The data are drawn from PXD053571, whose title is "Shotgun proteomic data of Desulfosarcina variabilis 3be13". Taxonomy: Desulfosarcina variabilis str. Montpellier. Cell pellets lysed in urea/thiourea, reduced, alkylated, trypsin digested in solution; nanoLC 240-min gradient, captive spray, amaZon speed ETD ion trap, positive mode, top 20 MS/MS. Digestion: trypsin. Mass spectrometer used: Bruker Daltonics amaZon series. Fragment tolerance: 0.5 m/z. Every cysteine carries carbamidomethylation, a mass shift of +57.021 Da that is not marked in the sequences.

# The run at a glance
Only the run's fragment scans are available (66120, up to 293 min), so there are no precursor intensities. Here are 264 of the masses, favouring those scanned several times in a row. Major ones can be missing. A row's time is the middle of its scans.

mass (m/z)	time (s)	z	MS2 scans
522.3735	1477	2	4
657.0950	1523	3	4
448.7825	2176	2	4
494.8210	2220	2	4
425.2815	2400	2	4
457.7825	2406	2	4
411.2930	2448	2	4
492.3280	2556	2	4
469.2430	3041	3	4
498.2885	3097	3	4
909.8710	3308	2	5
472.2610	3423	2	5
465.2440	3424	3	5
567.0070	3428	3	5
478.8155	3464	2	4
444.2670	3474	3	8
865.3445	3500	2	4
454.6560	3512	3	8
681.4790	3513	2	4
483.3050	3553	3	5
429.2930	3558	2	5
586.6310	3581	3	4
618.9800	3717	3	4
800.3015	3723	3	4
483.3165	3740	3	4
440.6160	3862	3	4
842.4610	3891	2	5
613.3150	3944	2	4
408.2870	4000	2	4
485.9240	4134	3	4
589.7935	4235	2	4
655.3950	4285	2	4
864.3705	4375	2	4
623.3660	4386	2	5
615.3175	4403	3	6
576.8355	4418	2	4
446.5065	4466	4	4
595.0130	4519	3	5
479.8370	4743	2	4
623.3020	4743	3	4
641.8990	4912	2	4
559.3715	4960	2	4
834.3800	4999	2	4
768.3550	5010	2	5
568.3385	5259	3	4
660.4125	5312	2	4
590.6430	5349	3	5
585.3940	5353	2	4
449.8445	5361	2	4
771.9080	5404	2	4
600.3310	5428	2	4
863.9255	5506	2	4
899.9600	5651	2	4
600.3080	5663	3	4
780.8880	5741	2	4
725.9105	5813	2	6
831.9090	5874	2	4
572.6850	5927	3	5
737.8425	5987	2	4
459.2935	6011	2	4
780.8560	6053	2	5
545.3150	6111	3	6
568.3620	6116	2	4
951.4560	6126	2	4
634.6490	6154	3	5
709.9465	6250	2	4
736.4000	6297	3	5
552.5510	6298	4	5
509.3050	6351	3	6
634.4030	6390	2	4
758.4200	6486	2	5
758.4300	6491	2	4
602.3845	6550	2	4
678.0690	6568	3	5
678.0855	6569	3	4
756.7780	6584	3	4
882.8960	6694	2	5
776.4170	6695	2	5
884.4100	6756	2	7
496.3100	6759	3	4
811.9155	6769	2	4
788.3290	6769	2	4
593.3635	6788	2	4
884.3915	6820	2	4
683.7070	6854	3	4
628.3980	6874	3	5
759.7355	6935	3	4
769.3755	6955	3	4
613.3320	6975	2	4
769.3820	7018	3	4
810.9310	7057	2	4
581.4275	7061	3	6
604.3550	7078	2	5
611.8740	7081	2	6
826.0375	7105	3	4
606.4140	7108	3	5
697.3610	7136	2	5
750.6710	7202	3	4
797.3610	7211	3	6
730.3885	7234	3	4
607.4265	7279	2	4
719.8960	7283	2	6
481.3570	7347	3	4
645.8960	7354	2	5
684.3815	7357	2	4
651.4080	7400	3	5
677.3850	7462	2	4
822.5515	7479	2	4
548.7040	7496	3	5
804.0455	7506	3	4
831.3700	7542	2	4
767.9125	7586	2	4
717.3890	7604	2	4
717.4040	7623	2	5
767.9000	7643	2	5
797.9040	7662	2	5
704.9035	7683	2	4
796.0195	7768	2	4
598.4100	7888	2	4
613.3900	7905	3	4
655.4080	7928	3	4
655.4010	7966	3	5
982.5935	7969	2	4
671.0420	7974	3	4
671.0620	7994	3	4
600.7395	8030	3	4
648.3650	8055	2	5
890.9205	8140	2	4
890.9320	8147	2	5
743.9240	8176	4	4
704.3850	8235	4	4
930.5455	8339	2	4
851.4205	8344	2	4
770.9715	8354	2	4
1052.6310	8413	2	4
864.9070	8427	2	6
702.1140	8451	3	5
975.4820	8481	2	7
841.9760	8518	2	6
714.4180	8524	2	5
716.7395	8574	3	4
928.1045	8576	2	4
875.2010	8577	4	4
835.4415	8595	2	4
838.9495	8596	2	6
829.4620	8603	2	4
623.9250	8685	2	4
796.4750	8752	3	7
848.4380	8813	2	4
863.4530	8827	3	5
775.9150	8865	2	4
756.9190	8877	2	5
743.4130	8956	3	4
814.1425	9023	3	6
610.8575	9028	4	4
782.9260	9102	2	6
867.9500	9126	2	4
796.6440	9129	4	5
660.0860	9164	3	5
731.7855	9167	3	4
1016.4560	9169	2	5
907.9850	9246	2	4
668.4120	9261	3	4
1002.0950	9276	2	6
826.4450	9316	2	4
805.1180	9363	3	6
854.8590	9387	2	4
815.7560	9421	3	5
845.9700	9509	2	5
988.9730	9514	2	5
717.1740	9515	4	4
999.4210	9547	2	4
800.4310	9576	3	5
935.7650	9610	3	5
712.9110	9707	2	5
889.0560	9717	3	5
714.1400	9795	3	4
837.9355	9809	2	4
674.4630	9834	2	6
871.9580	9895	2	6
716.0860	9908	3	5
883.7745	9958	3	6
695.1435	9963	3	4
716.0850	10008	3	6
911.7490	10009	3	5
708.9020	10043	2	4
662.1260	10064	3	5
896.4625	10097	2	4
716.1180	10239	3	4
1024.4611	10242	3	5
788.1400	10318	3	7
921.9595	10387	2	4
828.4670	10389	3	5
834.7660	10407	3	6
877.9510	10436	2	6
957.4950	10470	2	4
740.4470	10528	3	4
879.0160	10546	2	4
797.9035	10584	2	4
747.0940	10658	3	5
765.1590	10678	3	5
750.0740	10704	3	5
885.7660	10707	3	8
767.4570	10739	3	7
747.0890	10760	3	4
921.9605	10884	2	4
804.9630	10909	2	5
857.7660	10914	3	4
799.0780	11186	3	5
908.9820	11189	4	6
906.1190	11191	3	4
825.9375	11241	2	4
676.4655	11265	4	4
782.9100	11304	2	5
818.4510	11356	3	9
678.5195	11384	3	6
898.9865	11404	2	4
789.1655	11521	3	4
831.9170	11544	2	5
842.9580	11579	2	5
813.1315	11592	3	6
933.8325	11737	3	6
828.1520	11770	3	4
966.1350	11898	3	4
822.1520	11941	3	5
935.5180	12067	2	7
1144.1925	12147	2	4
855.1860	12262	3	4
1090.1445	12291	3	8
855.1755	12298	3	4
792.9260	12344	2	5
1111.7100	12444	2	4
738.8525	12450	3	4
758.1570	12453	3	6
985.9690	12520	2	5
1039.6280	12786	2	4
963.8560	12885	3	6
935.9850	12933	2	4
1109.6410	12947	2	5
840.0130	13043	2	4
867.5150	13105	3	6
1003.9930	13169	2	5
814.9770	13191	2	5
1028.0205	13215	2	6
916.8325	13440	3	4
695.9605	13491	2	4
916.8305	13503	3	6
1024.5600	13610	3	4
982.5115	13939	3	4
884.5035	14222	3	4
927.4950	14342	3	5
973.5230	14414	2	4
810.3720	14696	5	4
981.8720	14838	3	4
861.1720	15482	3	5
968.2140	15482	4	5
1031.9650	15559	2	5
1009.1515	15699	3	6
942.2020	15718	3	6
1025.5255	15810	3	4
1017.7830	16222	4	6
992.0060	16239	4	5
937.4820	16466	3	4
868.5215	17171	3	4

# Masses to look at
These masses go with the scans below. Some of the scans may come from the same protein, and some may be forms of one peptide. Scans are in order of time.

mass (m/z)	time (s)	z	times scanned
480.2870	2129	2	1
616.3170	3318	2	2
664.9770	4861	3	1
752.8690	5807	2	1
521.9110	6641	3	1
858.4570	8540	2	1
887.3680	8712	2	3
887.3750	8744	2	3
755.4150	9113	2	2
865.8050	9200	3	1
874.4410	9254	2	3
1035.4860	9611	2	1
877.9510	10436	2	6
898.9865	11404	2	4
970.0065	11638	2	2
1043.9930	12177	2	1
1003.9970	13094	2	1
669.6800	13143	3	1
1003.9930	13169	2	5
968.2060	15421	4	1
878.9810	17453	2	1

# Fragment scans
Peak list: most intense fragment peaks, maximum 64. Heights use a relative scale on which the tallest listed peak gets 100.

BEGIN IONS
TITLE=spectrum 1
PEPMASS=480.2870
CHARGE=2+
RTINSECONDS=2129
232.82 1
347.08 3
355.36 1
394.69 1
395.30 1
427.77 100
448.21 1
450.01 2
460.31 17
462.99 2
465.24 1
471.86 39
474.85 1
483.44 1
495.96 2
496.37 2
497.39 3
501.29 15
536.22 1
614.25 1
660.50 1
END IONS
Peak identities: nothing assigned
Proposed peptides: none found

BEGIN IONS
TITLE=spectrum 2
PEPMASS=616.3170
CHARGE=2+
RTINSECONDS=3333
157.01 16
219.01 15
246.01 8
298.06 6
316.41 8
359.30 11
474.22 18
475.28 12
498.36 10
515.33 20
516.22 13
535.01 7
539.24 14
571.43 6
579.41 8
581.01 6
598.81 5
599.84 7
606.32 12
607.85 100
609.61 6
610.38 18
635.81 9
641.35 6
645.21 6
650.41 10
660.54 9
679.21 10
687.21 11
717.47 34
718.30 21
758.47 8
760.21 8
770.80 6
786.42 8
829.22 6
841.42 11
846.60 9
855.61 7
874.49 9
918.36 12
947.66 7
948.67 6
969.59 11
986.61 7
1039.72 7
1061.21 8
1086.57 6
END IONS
Peak identities:
246.01 → y2 +AR
359.30 → y3 +L
474.22 → y4 +D
660.54 → y6 +SV
717.47 → y7 +G
846.60 → y8 +E
947.66 → y9 +T
157.01 → b2 +VG
515.33 → b5 +QTE
758.47 → b8 +GSV
986.61 → b10 +DL
498.36 → b5-NH3
641.35 → b7-H2O
855.61 → b9-H2O
969.59 → b10-NH3
1039.72 → b11-H2O
Proposed peptides:
1. VGQTEGSVDLAR (99%)
Protein: Riboflavin biosynthesis protein RibBA (ribA, A0A5K7ZW27, Desulfosarcina ovata)

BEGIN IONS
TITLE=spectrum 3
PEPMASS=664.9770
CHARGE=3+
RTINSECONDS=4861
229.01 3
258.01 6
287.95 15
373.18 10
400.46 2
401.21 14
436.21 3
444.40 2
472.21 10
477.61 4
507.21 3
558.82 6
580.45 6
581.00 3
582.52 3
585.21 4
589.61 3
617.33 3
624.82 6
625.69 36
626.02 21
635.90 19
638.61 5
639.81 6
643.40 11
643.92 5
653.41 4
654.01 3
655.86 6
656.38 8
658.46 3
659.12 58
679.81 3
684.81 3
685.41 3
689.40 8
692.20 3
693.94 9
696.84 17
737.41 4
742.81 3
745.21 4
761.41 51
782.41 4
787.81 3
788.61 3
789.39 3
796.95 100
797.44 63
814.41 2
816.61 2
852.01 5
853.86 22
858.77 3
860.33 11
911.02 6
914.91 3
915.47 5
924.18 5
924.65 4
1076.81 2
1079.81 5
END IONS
Peak identities:
617.33 → y5
696.84 → y12++
761.41 → y13++ +E
796.95 → y14++ +A
853.86 → y15++ +I
911.02 → y16++ +D
287.95 → b3 +DGD
401.21 → b4 +I
472.21 → b5 +A
624.82 → b12++
860.33 → b16++
373.18 → y6++ or a4
659.12 → precursor-H2O+++
Proposed peptides:
1. DGDIAEDDAFKAQDQVQK (99%)
Protein: Ribosome-recycling factor (frr, A0A5K8A221, Desulfosarcina ovata)

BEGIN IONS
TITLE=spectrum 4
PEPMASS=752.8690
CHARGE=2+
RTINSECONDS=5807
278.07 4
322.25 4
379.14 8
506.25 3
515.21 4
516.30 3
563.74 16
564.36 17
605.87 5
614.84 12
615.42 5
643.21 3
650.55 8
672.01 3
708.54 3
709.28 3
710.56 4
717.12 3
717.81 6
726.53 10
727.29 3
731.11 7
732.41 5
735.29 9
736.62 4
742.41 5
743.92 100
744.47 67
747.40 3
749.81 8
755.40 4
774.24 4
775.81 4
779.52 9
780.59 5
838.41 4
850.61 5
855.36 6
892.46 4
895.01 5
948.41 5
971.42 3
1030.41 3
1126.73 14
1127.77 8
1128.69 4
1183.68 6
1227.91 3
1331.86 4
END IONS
Peak identities:
322.25 → y2 +FR
650.55 → y6
779.52 → y7 +E
892.46 → y8 +I
1126.73 → y10 +PH
1227.91 → y11 +T
278.07 → b2 +YN
379.14 → b3 +T
726.53 → b6 +PHI
855.36 → b7 +E
1183.68 → b11
708.54 → b6-H2O
838.41 → b7-NH3
563.74 → y10++ or y5
743.92 → precursor-H2O++
780.59 → y7 isotope
1127.77 → y10 isotope
Proposed peptides:
1. YNTPHIESGAIFR (99%)
Protein: Adenylate kinase (adk, A0A5K8A2G9, Desulfosarcina ovata)

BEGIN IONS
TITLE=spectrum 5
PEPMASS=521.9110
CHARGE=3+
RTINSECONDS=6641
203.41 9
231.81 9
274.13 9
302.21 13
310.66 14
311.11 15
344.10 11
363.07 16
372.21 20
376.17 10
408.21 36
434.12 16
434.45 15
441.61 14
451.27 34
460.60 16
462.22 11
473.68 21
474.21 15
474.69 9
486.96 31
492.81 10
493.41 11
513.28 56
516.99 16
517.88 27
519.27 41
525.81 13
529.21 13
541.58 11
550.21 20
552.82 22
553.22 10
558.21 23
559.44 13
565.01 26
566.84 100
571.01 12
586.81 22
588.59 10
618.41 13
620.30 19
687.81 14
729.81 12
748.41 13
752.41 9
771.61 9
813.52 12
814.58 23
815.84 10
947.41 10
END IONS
Peak identities: nothing assigned
Proposed peptides: not identified

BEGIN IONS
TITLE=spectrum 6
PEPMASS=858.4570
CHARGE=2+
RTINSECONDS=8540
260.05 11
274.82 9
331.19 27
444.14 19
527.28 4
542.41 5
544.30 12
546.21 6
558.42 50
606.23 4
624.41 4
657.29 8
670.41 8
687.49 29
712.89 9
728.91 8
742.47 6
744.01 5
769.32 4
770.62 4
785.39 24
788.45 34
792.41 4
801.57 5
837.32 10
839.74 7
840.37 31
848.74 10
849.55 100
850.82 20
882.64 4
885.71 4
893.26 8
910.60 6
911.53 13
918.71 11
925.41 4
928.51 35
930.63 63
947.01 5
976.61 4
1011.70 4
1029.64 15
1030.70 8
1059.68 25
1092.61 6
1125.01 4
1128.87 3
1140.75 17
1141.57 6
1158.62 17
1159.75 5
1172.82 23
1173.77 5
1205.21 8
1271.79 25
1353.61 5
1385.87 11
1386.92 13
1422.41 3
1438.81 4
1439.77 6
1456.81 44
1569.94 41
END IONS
Peak identities:
331.19 → y3 +ALK
558.42 → y5 +NL
687.49 → y6 +E
788.45 → y7 +T
930.63 → y9 +AA
1059.68 → y10 +E
1172.82 → y11 +I
1271.79 → y12 +V
801.57 → y15++ +CGL
544.30 → b5
657.29 → b6 +I
928.51 → b9 +EAA
1029.64 → b10 +T
1158.62 → b11 +E
1385.87 → b13 +NL
1456.81 → b14 +A
1569.94 → b15 +L
670.41 → y6-NH3
770.62 → y7-H2O
527.28 → b5-NH3
769.32 → b7-NH3
840.37 → b8-NH3
910.60 → b9-H2O
911.53 → b9-NH3
1011.70 → b10-H2O
1140.75 → b11-H2O
1438.81 → b14-H2O
1439.77 → b14-NH3
849.55 → precursor-H2O++
1030.70 → b10 isotope
1159.75 → b11 isotope
1173.77 → y11 isotope
Proposed peptides:
1. NCGLVIEAATENLALK (99%)
Protein: 3-hydroxyacyl-CoA dehydrogenase (DSCO28_57300, A0A5K7ZYE5, Desulfosarcina ovata)

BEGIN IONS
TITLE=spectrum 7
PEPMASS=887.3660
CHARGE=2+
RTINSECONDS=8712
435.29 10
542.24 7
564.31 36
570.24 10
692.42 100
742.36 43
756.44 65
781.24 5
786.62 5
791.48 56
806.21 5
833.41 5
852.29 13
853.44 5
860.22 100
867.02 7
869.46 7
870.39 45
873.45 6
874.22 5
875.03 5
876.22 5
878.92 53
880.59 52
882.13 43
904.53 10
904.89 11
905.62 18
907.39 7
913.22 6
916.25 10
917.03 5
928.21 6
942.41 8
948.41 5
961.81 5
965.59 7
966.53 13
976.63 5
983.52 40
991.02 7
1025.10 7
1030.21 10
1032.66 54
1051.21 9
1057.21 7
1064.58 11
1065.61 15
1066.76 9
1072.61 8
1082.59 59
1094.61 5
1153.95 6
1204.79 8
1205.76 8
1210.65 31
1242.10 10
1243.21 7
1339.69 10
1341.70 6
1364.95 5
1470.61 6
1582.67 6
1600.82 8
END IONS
Peak identities:
435.29 → y3 +MER
564.31 → y4 +E
692.42 → y5 +Q
791.48 → y6 +V
904.53 → y7 +L
1032.66 → y9 +GA
1204.79 → y11 +GD
756.44 → y13++ +FC
570.24 → b4
742.36 → b6 +GD
870.39 → b8 +GA
983.52 → b9 +L
1082.59 → b10 +V
1210.65 → b11 +Q
1339.69 → b12 +E
1470.61 → b13 +M
852.29 → b8-H2O
965.59 → b9-H2O
1064.58 → b10-H2O
1582.67 → b14-NH3
542.24 → a4
853.44 → b8-H2O isotope
Proposed peptides:
1. FDFCGDGALVQEMER (99%)
Protein: Small ribosomal subunit protein bS6 (rpsF, A0A5K7ZQE2, Desulfosarcina ovata)

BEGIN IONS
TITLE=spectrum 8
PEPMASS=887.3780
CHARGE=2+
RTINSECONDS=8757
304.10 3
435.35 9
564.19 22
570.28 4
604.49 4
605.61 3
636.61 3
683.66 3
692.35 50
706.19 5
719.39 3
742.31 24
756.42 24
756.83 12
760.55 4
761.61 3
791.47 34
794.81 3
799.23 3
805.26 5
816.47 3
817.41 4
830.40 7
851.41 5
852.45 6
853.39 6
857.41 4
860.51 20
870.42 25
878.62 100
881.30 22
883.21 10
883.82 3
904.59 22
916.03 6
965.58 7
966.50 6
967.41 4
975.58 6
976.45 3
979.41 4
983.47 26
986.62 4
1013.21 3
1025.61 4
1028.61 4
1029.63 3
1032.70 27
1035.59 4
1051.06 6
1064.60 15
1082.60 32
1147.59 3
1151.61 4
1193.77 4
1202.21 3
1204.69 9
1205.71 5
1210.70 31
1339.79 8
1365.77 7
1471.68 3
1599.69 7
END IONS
Same precursor as scan 7. The peaks in common include that scan's y3, y4, y5, y6, y7, y9, y11 and y13++.
Peak identities:
435.35 → y3 +MER
564.19 → y4 +E
692.35 → y5 +Q
791.47 → y6 +V
904.59 → y7 +L
975.58 → y8 +A
1032.70 → y9 +G
1147.59 → y10 +D
1204.69 → y11 +G
756.42 → y13++ +FC
570.28 → b4
742.31 → b6 +GD
799.23 → b7 +G
870.42 → b8 +A
983.47 → b9 +L
1082.60 → b10 +V
1210.70 → b11 +Q
1339.79 → b12 +E
1599.69 → b14 +ME
852.45 → b8-H2O
965.58 → b9-H2O
1064.60 → b10-H2O
878.62 → precursor-H2O++
976.45 → y8 isotope
1205.71 → y11 isotope
Proposed peptides:
1. FDFCGDGALVQEMER (99%)
Protein: Small ribosomal subunit protein bS6 (rpsF, A0A5K7ZQE2, Desulfosarcina ovata)

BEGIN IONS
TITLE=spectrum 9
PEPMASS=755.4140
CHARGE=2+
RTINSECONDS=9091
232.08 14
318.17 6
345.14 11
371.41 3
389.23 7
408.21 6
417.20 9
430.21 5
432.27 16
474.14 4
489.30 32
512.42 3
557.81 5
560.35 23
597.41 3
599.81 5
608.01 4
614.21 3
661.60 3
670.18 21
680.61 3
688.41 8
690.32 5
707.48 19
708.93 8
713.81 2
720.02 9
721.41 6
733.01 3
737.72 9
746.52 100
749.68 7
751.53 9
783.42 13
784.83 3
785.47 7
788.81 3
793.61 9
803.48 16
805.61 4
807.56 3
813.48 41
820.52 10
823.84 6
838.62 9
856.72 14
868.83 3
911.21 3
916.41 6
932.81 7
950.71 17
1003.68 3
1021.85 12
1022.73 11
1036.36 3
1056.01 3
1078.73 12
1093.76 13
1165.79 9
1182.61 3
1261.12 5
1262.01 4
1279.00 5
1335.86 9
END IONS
Peak identities:
232.08 → y2 +GR
345.14 → y3 +I
432.27 → y4 +S
489.30 → y5 +G
560.35 → y6 +A
707.48 → y7 +F
820.52 → y8 +L
1093.76 → y11 +GDT
720.02 → y14++ +VFV
318.17 → b3 +AVF
417.20 → b4 +V
474.14 → b5 +G
803.48 → b8 +DTL
950.71 → b9 +F
1078.73 → b11 +AG
1165.79 → b12 +S
1335.86 → b14 +IG
785.47 → b8-H2O
1003.68 → b10-H2O
389.23 → a4
746.52 → precursor-H2O++
Proposed peptides:
1. AVFVGDTLFAGSIGR (99%)
Protein: MBL fold metallo-hydrolase (ycbL, A0A5K7ZVY5, Desulfosarcina ovata)

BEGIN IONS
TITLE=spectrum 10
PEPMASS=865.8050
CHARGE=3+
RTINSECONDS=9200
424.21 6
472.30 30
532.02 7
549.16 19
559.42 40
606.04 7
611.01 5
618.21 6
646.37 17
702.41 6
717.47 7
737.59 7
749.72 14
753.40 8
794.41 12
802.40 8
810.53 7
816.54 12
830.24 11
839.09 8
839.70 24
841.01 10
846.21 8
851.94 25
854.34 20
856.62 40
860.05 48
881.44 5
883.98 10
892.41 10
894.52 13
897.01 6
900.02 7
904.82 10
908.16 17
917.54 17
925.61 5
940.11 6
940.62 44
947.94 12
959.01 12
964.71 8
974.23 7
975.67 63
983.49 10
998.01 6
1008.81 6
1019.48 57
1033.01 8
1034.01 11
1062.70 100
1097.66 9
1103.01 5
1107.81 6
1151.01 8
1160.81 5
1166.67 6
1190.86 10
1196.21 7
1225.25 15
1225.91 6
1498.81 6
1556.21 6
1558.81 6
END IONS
Peak identities:
472.30 → y4
559.42 → y5 +S
646.37 → y6 +S
1097.66 → y11
606.04 → y12++ +I
897.01 → y18++
917.54 → b9
1498.81 → b15
975.67 → b20++
1019.48 → b21++ +S
1062.70 → b22++ +S
1160.81 → b24++ +PV
983.49 → y10-NH3
846.21 → b17-H2O++
1225.25 → b25++ or y24-H2O++
860.05 → precursor-H2O+++
Proposed peptides:
1. AGQFAELSIPGKGEIPIGIASSPVEK (90%)
Protein: Heterodisulfide reductase subunit F (hdrF_2, A0A5K7ZS55, Desulfosarcina ovata)

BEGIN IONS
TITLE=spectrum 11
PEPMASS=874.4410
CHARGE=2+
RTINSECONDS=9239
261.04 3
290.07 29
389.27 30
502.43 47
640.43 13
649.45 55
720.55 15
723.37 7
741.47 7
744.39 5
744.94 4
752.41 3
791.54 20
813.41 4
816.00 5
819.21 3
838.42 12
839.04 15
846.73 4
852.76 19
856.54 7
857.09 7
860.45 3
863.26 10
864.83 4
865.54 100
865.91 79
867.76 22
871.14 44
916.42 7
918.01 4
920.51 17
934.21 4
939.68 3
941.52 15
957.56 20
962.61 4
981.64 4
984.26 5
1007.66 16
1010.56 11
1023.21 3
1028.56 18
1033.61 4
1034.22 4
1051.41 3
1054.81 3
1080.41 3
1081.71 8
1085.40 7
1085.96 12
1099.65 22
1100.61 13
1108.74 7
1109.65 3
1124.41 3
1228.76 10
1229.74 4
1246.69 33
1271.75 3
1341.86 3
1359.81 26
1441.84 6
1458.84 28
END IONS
Peak identities:
290.07 → y2 +DR
389.27 → y3 +V
502.43 → y4 +L
649.45 → y5 +F
720.55 → y6 +A
791.54 → y7 +A
920.51 → y8 +E
1007.66 → y9 +S
1108.74 → y10 +T
1271.75 → y11 +Y
744.39 → y13++ +ES
640.43 → b5
741.47 → b6 +T
957.56 → b8 +SE
1028.56 → b9 +A
1099.65 → b10 +A
1246.69 → b11 +F
1359.81 → b12 +L
1458.84 → b13 +V
723.37 → b6-H2O
1010.56 → b9-H2O
1081.71 → b10-H2O
1228.76 → b11-H2O
1441.84 → b13-NH3
865.54 → precursor-H2O++
1100.61 → b10 isotope
1109.65 → y10 isotope
1229.74 → b11-H2O isotope
Proposed peptides:
1. IFESYTSEAAFLVDR (99%)
Protein: 3-hydroxyacyl-CoA dehydrogenase (DSCO28_57300, A0A5K7ZYE5, Desulfosarcina ovata)

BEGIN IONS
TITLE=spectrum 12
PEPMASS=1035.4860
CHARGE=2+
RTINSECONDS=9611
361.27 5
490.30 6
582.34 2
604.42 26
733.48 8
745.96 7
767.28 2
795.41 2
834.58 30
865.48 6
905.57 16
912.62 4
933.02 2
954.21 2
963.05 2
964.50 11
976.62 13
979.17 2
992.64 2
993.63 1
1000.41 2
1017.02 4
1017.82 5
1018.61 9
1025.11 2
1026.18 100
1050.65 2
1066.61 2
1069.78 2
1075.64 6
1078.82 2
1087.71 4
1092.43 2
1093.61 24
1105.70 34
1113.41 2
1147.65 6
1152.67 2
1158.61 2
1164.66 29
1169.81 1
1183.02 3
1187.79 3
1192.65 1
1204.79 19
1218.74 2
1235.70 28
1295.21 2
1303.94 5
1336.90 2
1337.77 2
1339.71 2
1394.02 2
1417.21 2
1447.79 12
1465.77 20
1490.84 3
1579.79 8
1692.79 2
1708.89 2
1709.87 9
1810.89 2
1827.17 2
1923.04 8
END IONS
Peak identities:
361.27 → y3 +TLK
490.30 → y4 +E
604.42 → y5 +N
733.48 → y6 +E
834.58 → y7 +T
905.57 → y8 +A
976.62 → y9 +A
1105.70 → y10 +E
1204.79 → y11 +V
1303.94 → y12 +V
865.48 → b8
964.50 → b9 +V
1093.61 → b10 +E
1164.66 → b11 +A
1235.70 → b12 +A
1465.77 → b14 +TE
1579.79 → b15 +N
1708.89 → b16 +E
1923.04 → b18 +TL
1087.71 → y10-H2O
1187.79 → y11-NH3
1075.64 → b10-H2O
1147.65 → b11-NH3
1447.79 → b14-H2O
1026.18 → precursor-H2O++
Proposed peptides:
1. DMADADFVVEAATENETLK picked at isotope +1 (99%)
Protein: 3-hydroxybutyryl-CoA dehydrogenase (hbd, A0A5K7ZCT0, Desulfosarcina widdelii)

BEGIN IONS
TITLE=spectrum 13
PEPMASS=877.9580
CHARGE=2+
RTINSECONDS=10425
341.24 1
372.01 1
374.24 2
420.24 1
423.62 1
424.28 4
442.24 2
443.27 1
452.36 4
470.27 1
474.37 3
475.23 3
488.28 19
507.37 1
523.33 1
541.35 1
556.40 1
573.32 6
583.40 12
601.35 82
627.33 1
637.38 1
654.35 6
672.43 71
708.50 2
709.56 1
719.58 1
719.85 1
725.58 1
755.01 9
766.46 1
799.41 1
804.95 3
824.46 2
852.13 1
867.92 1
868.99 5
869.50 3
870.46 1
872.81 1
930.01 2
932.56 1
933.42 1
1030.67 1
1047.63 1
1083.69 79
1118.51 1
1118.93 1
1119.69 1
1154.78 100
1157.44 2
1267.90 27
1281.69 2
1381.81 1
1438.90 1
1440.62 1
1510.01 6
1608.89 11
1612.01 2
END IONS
Peak identities:
474.37 → y4
708.50 → y6 +AY
1083.69 → y9 +PYD
1154.78 → y10 +A
1267.90 → y11 +I
755.01 → y14++ +AGL
488.28 → b5
601.35 → b6 +I
672.43 → b7 +A
932.56 → b9 +PY
1047.63 → b10 +D
1281.69 → b12 +AY
1608.89 → b15 +DLV
583.40 → b6-H2O
654.35 → b7-H2O
573.32 → a6
868.99 → precursor-H2O++
709.56 → y6 isotope
Proposed peptides:
1. DMAGLIAPYDAYDLVK (99%)
Protein: Pyruvate carboxylase (DSCO28_41580, A0A5K7ZTR6, Desulfosarcina ovata)

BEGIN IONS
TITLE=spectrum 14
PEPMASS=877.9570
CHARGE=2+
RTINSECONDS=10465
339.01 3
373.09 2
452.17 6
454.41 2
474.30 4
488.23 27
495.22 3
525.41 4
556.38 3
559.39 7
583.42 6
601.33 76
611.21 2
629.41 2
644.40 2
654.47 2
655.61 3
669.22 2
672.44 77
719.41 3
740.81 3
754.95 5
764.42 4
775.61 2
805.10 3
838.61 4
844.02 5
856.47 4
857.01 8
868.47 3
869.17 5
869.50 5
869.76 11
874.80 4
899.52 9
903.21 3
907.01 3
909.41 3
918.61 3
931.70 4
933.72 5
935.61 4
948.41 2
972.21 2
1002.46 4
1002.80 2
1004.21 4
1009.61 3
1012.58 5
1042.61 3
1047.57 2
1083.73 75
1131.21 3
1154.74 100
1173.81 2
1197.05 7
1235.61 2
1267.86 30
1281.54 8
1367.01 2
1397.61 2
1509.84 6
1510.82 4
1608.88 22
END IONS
The same precursor as scan 13. Recurring here: scan 13's b7, b10, b12, b15, y4, y9, y10 and y11.
Peak identities:
474.30 → y4
1083.73 → y9
1154.74 → y10 +A
1267.86 → y11 +I
488.23 → b5
601.33 → b6 +I
672.44 → b7 +A
1047.57 → b10 +PYD
1281.54 → b12 +AY
1509.84 → b14 +DL
1608.88 → b15 +V
583.42 → b6-H2O
654.47 → b7-H2O
644.40 → a7
869.17 → precursor-H2O++
1510.82 → b14 isotope
Proposed peptides:
1. DMAGLIAPYDAYDLVK (99%)
Protein: Pyruvate carboxylase (DSCO28_41580, A0A5K7ZTR6, Desulfosarcina ovata)

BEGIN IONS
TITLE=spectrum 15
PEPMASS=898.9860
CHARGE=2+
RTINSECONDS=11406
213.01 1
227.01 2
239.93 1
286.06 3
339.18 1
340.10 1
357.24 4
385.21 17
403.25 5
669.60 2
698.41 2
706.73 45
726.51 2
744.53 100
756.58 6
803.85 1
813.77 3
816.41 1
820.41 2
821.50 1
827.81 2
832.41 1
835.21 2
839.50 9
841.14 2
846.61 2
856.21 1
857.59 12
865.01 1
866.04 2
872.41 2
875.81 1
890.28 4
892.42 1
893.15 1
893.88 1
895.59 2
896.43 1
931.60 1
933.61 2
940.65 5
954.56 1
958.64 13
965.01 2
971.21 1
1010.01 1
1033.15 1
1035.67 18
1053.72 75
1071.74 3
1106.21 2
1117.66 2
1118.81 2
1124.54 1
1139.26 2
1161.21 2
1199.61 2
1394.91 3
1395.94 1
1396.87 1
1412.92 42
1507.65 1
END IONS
Peak identities:
403.25 → y3 +LDR
744.53 → y6 +PMI
857.59 → y7 +I
958.64 → y8 +T
1071.74 → y9 +I
1412.92 → y12 +PDE
706.73 → y12++
756.58 → y13++ +V
286.06 → b3 +GDL
385.21 → b4 +V
839.50 → b8
1053.72 → b10 +TI
1035.67 → b10-H2O
357.24 → a4
890.28 → precursor-H2O++
Proposed peptides:
1. GDLVPDEITIPMILDR (98%)
Protein: Adenylate kinase (adk, A0A5K8A2G9, Desulfosarcina ovata)

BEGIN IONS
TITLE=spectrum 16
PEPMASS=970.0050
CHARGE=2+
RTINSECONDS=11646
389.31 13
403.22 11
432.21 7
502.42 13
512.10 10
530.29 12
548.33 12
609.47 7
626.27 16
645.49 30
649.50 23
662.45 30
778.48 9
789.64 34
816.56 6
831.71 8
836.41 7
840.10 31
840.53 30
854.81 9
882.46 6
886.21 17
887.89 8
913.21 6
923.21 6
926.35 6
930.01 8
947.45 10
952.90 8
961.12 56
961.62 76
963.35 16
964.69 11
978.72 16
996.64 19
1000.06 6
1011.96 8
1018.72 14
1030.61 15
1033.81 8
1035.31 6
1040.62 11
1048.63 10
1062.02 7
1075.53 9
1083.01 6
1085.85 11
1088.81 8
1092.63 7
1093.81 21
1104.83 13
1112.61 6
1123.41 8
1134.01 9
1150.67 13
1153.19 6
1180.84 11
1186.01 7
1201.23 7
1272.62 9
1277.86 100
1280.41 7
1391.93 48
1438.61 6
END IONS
Peak identities:
389.31 → y3 +LEK
502.42 → y4 +L
649.50 → y5 +F
778.48 → y6 +E
978.72 → y8 +SL
1093.81 → y9 +D
1180.84 → y10 +S
1277.86 → y11 +P
1391.93 → y12 +N
840.10 → y15++ +SSL
548.33 → b5
662.45 → b6 +N
1048.63 → b10
530.29 → b5-H2O
645.49 → b6-NH3
1030.61 → b10-H2O
1272.62 → b12-H2O
961.12 → precursor-H2O++
Proposed peptides:
1. LFSSLNPSDSLEFLLEK (99%)
Protein: Transcription termination factor Rho (rho_2, A0A5K8A2K6, Desulfosarcina ovata)

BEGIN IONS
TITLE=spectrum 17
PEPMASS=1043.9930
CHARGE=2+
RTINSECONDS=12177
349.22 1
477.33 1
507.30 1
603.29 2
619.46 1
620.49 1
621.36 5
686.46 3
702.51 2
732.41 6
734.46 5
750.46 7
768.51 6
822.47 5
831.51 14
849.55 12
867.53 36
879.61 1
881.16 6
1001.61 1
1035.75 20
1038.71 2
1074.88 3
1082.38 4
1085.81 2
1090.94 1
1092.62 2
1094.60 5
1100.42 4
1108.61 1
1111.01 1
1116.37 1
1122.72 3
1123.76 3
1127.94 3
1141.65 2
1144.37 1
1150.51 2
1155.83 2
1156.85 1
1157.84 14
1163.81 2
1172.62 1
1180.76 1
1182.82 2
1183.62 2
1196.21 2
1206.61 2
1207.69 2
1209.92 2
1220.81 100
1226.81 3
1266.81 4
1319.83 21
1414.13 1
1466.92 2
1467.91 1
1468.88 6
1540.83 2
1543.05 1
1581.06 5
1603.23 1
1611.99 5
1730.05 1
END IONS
Peak identities:
619.46 → y6
1123.76 → y10
1220.81 → y11 +P
1319.83 → y12 +V
621.36 → b6
768.51 → b7 +F
867.53 → b8 +V
1468.88 → b13
732.41 → y7-H2O
849.55 → b8-H2O
1207.69 → b11-NH3
Proposed peptides:
1. FSSGELFVPEMLMAAQAMK (90%)
Protein: Corrinoid methyltransferase (DSCW_61510, A0A5K7ZKF4, Desulfosarcina widdelii)

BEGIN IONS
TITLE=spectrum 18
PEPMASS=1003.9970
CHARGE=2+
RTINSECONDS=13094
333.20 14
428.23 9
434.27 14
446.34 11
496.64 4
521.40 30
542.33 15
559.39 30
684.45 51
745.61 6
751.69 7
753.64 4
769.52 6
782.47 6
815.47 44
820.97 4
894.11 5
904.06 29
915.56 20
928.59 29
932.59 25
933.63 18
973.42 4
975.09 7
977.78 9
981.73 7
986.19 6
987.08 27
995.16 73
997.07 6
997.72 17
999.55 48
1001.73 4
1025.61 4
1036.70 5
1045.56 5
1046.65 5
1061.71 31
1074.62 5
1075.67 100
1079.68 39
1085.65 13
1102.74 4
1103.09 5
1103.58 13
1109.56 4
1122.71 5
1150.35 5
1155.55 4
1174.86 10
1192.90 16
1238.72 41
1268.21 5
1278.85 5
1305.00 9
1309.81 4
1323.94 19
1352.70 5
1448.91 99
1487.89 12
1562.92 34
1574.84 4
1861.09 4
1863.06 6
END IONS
Peak identities:
333.20 → y3 +GEK
434.27 → y4 +T
815.47 → y7 +M(ox)YA
928.59 → y8 +L
1075.67 → y9 +F
1238.72 → y10 +Y
1448.91 → y12 +PI
1562.92 → y13 +N
904.06 → y15++ +ML
559.39 → b5
769.52 → b7 +PI
932.59 → b8 +Y
1079.68 → b9 +F
1192.90 → b10 +L
1861.09 → b16
542.33 → b5-NH3
915.56 → b8-NH3
1061.71 → b9-H2O
1174.86 → b10-H2O
995.16 → precursor-H2O++
933.63 → b8 isotope
Proposed peptides:
1. LSMLNPIYFLM(ox)YATGEK (99%)
Protein: Aldehyde ferredoxin oxidoreductase (DSCO28_20210, A0A5K7ZM76, Desulfosarcina ovata)

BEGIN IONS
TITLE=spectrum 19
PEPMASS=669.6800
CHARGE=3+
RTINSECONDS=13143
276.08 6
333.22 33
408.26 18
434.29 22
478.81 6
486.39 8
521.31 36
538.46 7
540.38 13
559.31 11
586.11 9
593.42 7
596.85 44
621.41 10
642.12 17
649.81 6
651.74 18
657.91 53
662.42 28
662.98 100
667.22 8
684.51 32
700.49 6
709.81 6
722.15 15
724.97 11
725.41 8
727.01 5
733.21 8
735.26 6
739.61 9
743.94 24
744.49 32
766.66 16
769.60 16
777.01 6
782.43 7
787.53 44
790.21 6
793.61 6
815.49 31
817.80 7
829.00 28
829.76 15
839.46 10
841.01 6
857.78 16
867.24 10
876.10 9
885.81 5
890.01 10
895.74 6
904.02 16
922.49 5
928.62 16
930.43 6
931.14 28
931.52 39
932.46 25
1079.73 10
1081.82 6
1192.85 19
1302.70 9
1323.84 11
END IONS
Same neutral mass as scan 18, at another charge. Shared peaks include that scan's b7, b9, b10, y3, y4, y7, y8 and y15++.
Peak identities:
276.08 → y2 +EK
333.22 → y3 +G
434.29 → y4 +T
815.49 → y7 +M(ox)YA
408.26 → y7++
928.62 → y8 +L
538.46 → y9++ +F
724.97 → y12++ +PIY
904.02 → y15++ +MLN
559.31 → b5
769.60 → b7 +PI
1079.73 → b9 +YF
540.38 → b9++
1192.85 → b10 +L
596.85 → b10++
787.53 → b13++ +M(ox)YA
931.14 → b16++ +TGE
829.00 → b14-H2O++
857.78 → b15-H2O++
Proposed peptides:
1. LSMLNPIYFLM(ox)YATGEK (99%)
Protein: Aldehyde ferredoxin oxidoreductase (DSCO28_20210, A0A5K7ZM76, Desulfosarcina ovata)

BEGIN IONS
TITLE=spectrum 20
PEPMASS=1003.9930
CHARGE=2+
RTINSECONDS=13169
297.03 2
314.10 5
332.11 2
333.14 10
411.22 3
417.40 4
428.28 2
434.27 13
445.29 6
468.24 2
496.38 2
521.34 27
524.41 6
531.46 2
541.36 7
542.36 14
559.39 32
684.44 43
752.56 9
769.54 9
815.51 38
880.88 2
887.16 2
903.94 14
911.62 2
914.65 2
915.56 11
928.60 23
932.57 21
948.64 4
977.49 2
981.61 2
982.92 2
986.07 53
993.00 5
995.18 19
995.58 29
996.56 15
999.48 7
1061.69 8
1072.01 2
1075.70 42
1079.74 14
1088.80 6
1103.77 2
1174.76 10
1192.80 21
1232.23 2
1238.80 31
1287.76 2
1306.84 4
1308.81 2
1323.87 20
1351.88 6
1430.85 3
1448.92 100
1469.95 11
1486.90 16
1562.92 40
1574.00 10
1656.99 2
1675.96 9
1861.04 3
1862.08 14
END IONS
The same precursor as scan 18. Recurring here: that scan's y4, y7, y8, y9, y10, y12, y13 and y15++.
Peak identities:
333.14 → y3 +GEK
434.27 → y4 +T
815.51 → y7 +M(ox)YA
928.60 → y8 +L
1075.70 → y9 +F
1238.80 → y10 +Y
1351.88 → y11 +I
1448.92 → y12 +P
1562.92 → y13 +N
1675.96 → y14 +L
903.94 → y15++ +M
445.29 → b4
559.39 → b5 +N
769.54 → b7 +PI
932.57 → b8 +Y
1079.74 → b9 +F
1192.80 → b10 +L
1574.00 → b13 +M(ox)YA
1861.04 → b16 +TGE
911.62 → y8-NH3
1430.85 → y12-H2O
541.36 → b5-H2O
542.36 → b5-NH3
752.56 → b7-NH3
914.65 → b8-H2O
915.56 → b8-NH3
1061.69 → b9-H2O
1174.76 → b10-H2O
1656.99 → b14-H2O
531.46 → a5
995.18 → precursor-H2O++
Proposed peptides:
1. LSMLNPIYFLM(ox)YATGEK (99%)
Protein: Aldehyde ferredoxin oxidoreductase (DSCO28_20210, A0A5K7ZM76, Desulfosarcina ovata)

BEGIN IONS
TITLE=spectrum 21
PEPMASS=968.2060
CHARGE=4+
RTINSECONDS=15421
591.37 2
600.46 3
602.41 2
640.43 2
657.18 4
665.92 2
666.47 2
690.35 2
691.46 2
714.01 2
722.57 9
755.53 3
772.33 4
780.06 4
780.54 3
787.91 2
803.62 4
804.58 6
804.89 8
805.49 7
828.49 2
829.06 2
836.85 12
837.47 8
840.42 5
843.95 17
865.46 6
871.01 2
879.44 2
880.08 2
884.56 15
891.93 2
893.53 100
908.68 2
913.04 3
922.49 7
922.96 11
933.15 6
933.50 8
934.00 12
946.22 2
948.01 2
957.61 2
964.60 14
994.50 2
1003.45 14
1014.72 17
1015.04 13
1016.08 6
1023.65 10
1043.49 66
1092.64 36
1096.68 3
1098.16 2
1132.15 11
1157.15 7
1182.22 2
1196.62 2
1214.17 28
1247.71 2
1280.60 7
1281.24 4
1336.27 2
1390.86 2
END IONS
Peak identities:
804.58 → y14++
933.15 → y16++ +WA
1014.72 → y17++ +Y
1214.17 → y21++
600.46 → b11++
722.57 → b13++ +LM
780.06 → b14++ +D
843.95 → b15++ +Q
893.53 → b16++ +V
1003.45 → b18++ +GY
1096.68 → b19++ +W
1132.15 → b20++ +A
1092.64 → y19++ or y10
Proposed peptides:
1. GRTEDMIPVAELMDQVGYWAVETWGGATFDTMHR (85%)
2. something unlisted (15%)
Protein: Pyruvate carboxylase (DSCO28_41580, A0A5K7ZTR6, Desulfosarcina ovata)

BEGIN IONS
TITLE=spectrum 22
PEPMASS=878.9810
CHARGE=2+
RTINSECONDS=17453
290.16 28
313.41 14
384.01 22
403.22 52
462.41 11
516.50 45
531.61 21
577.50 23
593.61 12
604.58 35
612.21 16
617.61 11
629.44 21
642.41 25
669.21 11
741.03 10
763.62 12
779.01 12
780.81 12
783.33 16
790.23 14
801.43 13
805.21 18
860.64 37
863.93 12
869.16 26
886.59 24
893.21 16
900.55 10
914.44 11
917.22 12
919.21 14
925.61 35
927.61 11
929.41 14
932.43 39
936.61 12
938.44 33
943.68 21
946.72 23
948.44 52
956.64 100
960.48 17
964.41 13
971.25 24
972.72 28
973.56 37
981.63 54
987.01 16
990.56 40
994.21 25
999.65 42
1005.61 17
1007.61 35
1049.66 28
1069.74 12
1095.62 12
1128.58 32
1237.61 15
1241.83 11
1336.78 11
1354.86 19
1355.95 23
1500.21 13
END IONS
Peak identities:
290.16 → y2 +DR
403.22 → y3 +L
516.50 → y4 +L
629.44 → y5 +I
956.64 → y8 +VVE
1069.74 → y9 +I
779.01 → y14++
801.43 → b8
900.55 → b9 +V
999.65 → b10 +V
1128.58 → b11 +E
1354.86 → b13 +IL
783.33 → b8-H2O
981.63 → b10-H2O
1336.78 → b13-H2O
Proposed peptides:
1. EAGMALDIVVEILLDR (99%)
Protein: Adenylate kinase (adk, A0A5K8A2G9, Desulfosarcina ovata)

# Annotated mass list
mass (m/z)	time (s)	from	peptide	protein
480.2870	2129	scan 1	unknown	-
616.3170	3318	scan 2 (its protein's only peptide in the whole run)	VGQTEGSVDLAR	ribA (rests on one peptide)
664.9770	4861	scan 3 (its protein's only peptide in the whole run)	DGDIAEDDAFKAQDQVQK	frr (rests on one peptide)
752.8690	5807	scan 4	YNTPHIESGAIFR	adk
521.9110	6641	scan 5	unknown	-
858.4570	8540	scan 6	NCGLVIEAATENLALK	3-hydroxyacyl-CoA dehydrogenase (A0A5K7ZYE5)
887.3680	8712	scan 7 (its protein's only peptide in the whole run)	FDFCGDGALVQEMER	rpsF (rests on one peptide)
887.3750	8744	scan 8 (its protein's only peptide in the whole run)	FDFCGDGALVQEMER	rpsF (rests on one peptide)
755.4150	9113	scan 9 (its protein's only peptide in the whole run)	AVFVGDTLFAGSIGR	ycbL (rests on one peptide)
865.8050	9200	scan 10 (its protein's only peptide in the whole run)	AGQFAELSIPGKGEIPIGIASSPVEK	Heterodisulfide reductase subunit F (A0A5K7ZS55) (rests on one peptide)
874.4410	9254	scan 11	IFESYTSEAAFLVDR	3-hydroxyacyl-CoA dehydrogenase (A0A5K7ZYE5)
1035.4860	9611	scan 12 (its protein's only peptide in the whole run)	DMADADFVVEAATENETLK picked at isotope +1	hbd (rests on one peptide)
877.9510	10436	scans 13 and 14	DMAGLIAPYDAYDLVK	Pyruvate carboxylase (A0A5K7ZTR6)
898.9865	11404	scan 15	GDLVPDEITIPMILDR	adk
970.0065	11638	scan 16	LFSSLNPSDSLEFLLEK	Transcription termination factor Rho (A0A5K8A2K6)
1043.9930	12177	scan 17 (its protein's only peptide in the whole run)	FSSGELFVPEMLMAAQAMK	Corrinoid methyltransferase (A0A5K7ZKF4) (rests on one peptide)
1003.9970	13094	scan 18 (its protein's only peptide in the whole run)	LSMLNPIYFLM(ox)YATGEK	Aldehyde ferredoxin oxidoreductase (A0A5K7ZM76) (rests on one peptide)
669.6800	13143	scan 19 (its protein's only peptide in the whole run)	LSMLNPIYFLM(ox)YATGEK	Aldehyde ferredoxin oxidoreductase (A0A5K7ZM76) (rests on one peptide)
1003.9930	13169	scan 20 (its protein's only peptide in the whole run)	LSMLNPIYFLM(ox)YATGEK	Aldehyde ferredoxin oxidoreductase (A0A5K7ZM76) (rests on one peptide)
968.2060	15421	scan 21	GRTEDMIPVAELMDQVGYWAVETWGGATFDTMHR	Pyruvate carboxylase (A0A5K7ZTR6)
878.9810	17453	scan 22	EAGMALDIVVEILLDR	adk

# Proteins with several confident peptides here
- Scans 4, 15 and 22: 3 peptides of Adenylate kinase (adk, A0A5K8A2G9, Desulfosarcina ovata). These scans cover residues 24-36, 56-71 and 102-117 of its 225 residues.
- Scans 6 and 11: 2 peptides of 3-hydroxyacyl-CoA dehydrogenase (DSCO28_57300, A0A5K7ZYE5, Desulfosarcina ovata). These scans cover residues 105-120 and 215-229 of its 674 residues.
- Scans 13, 14 and 21: 2 peptides of Pyruvate carboxylase (DSCO28_41580, A0A5K7ZTR6, Desulfosarcina ovata). These scans cover residues 44-77 and 202-217 of its 686 residues.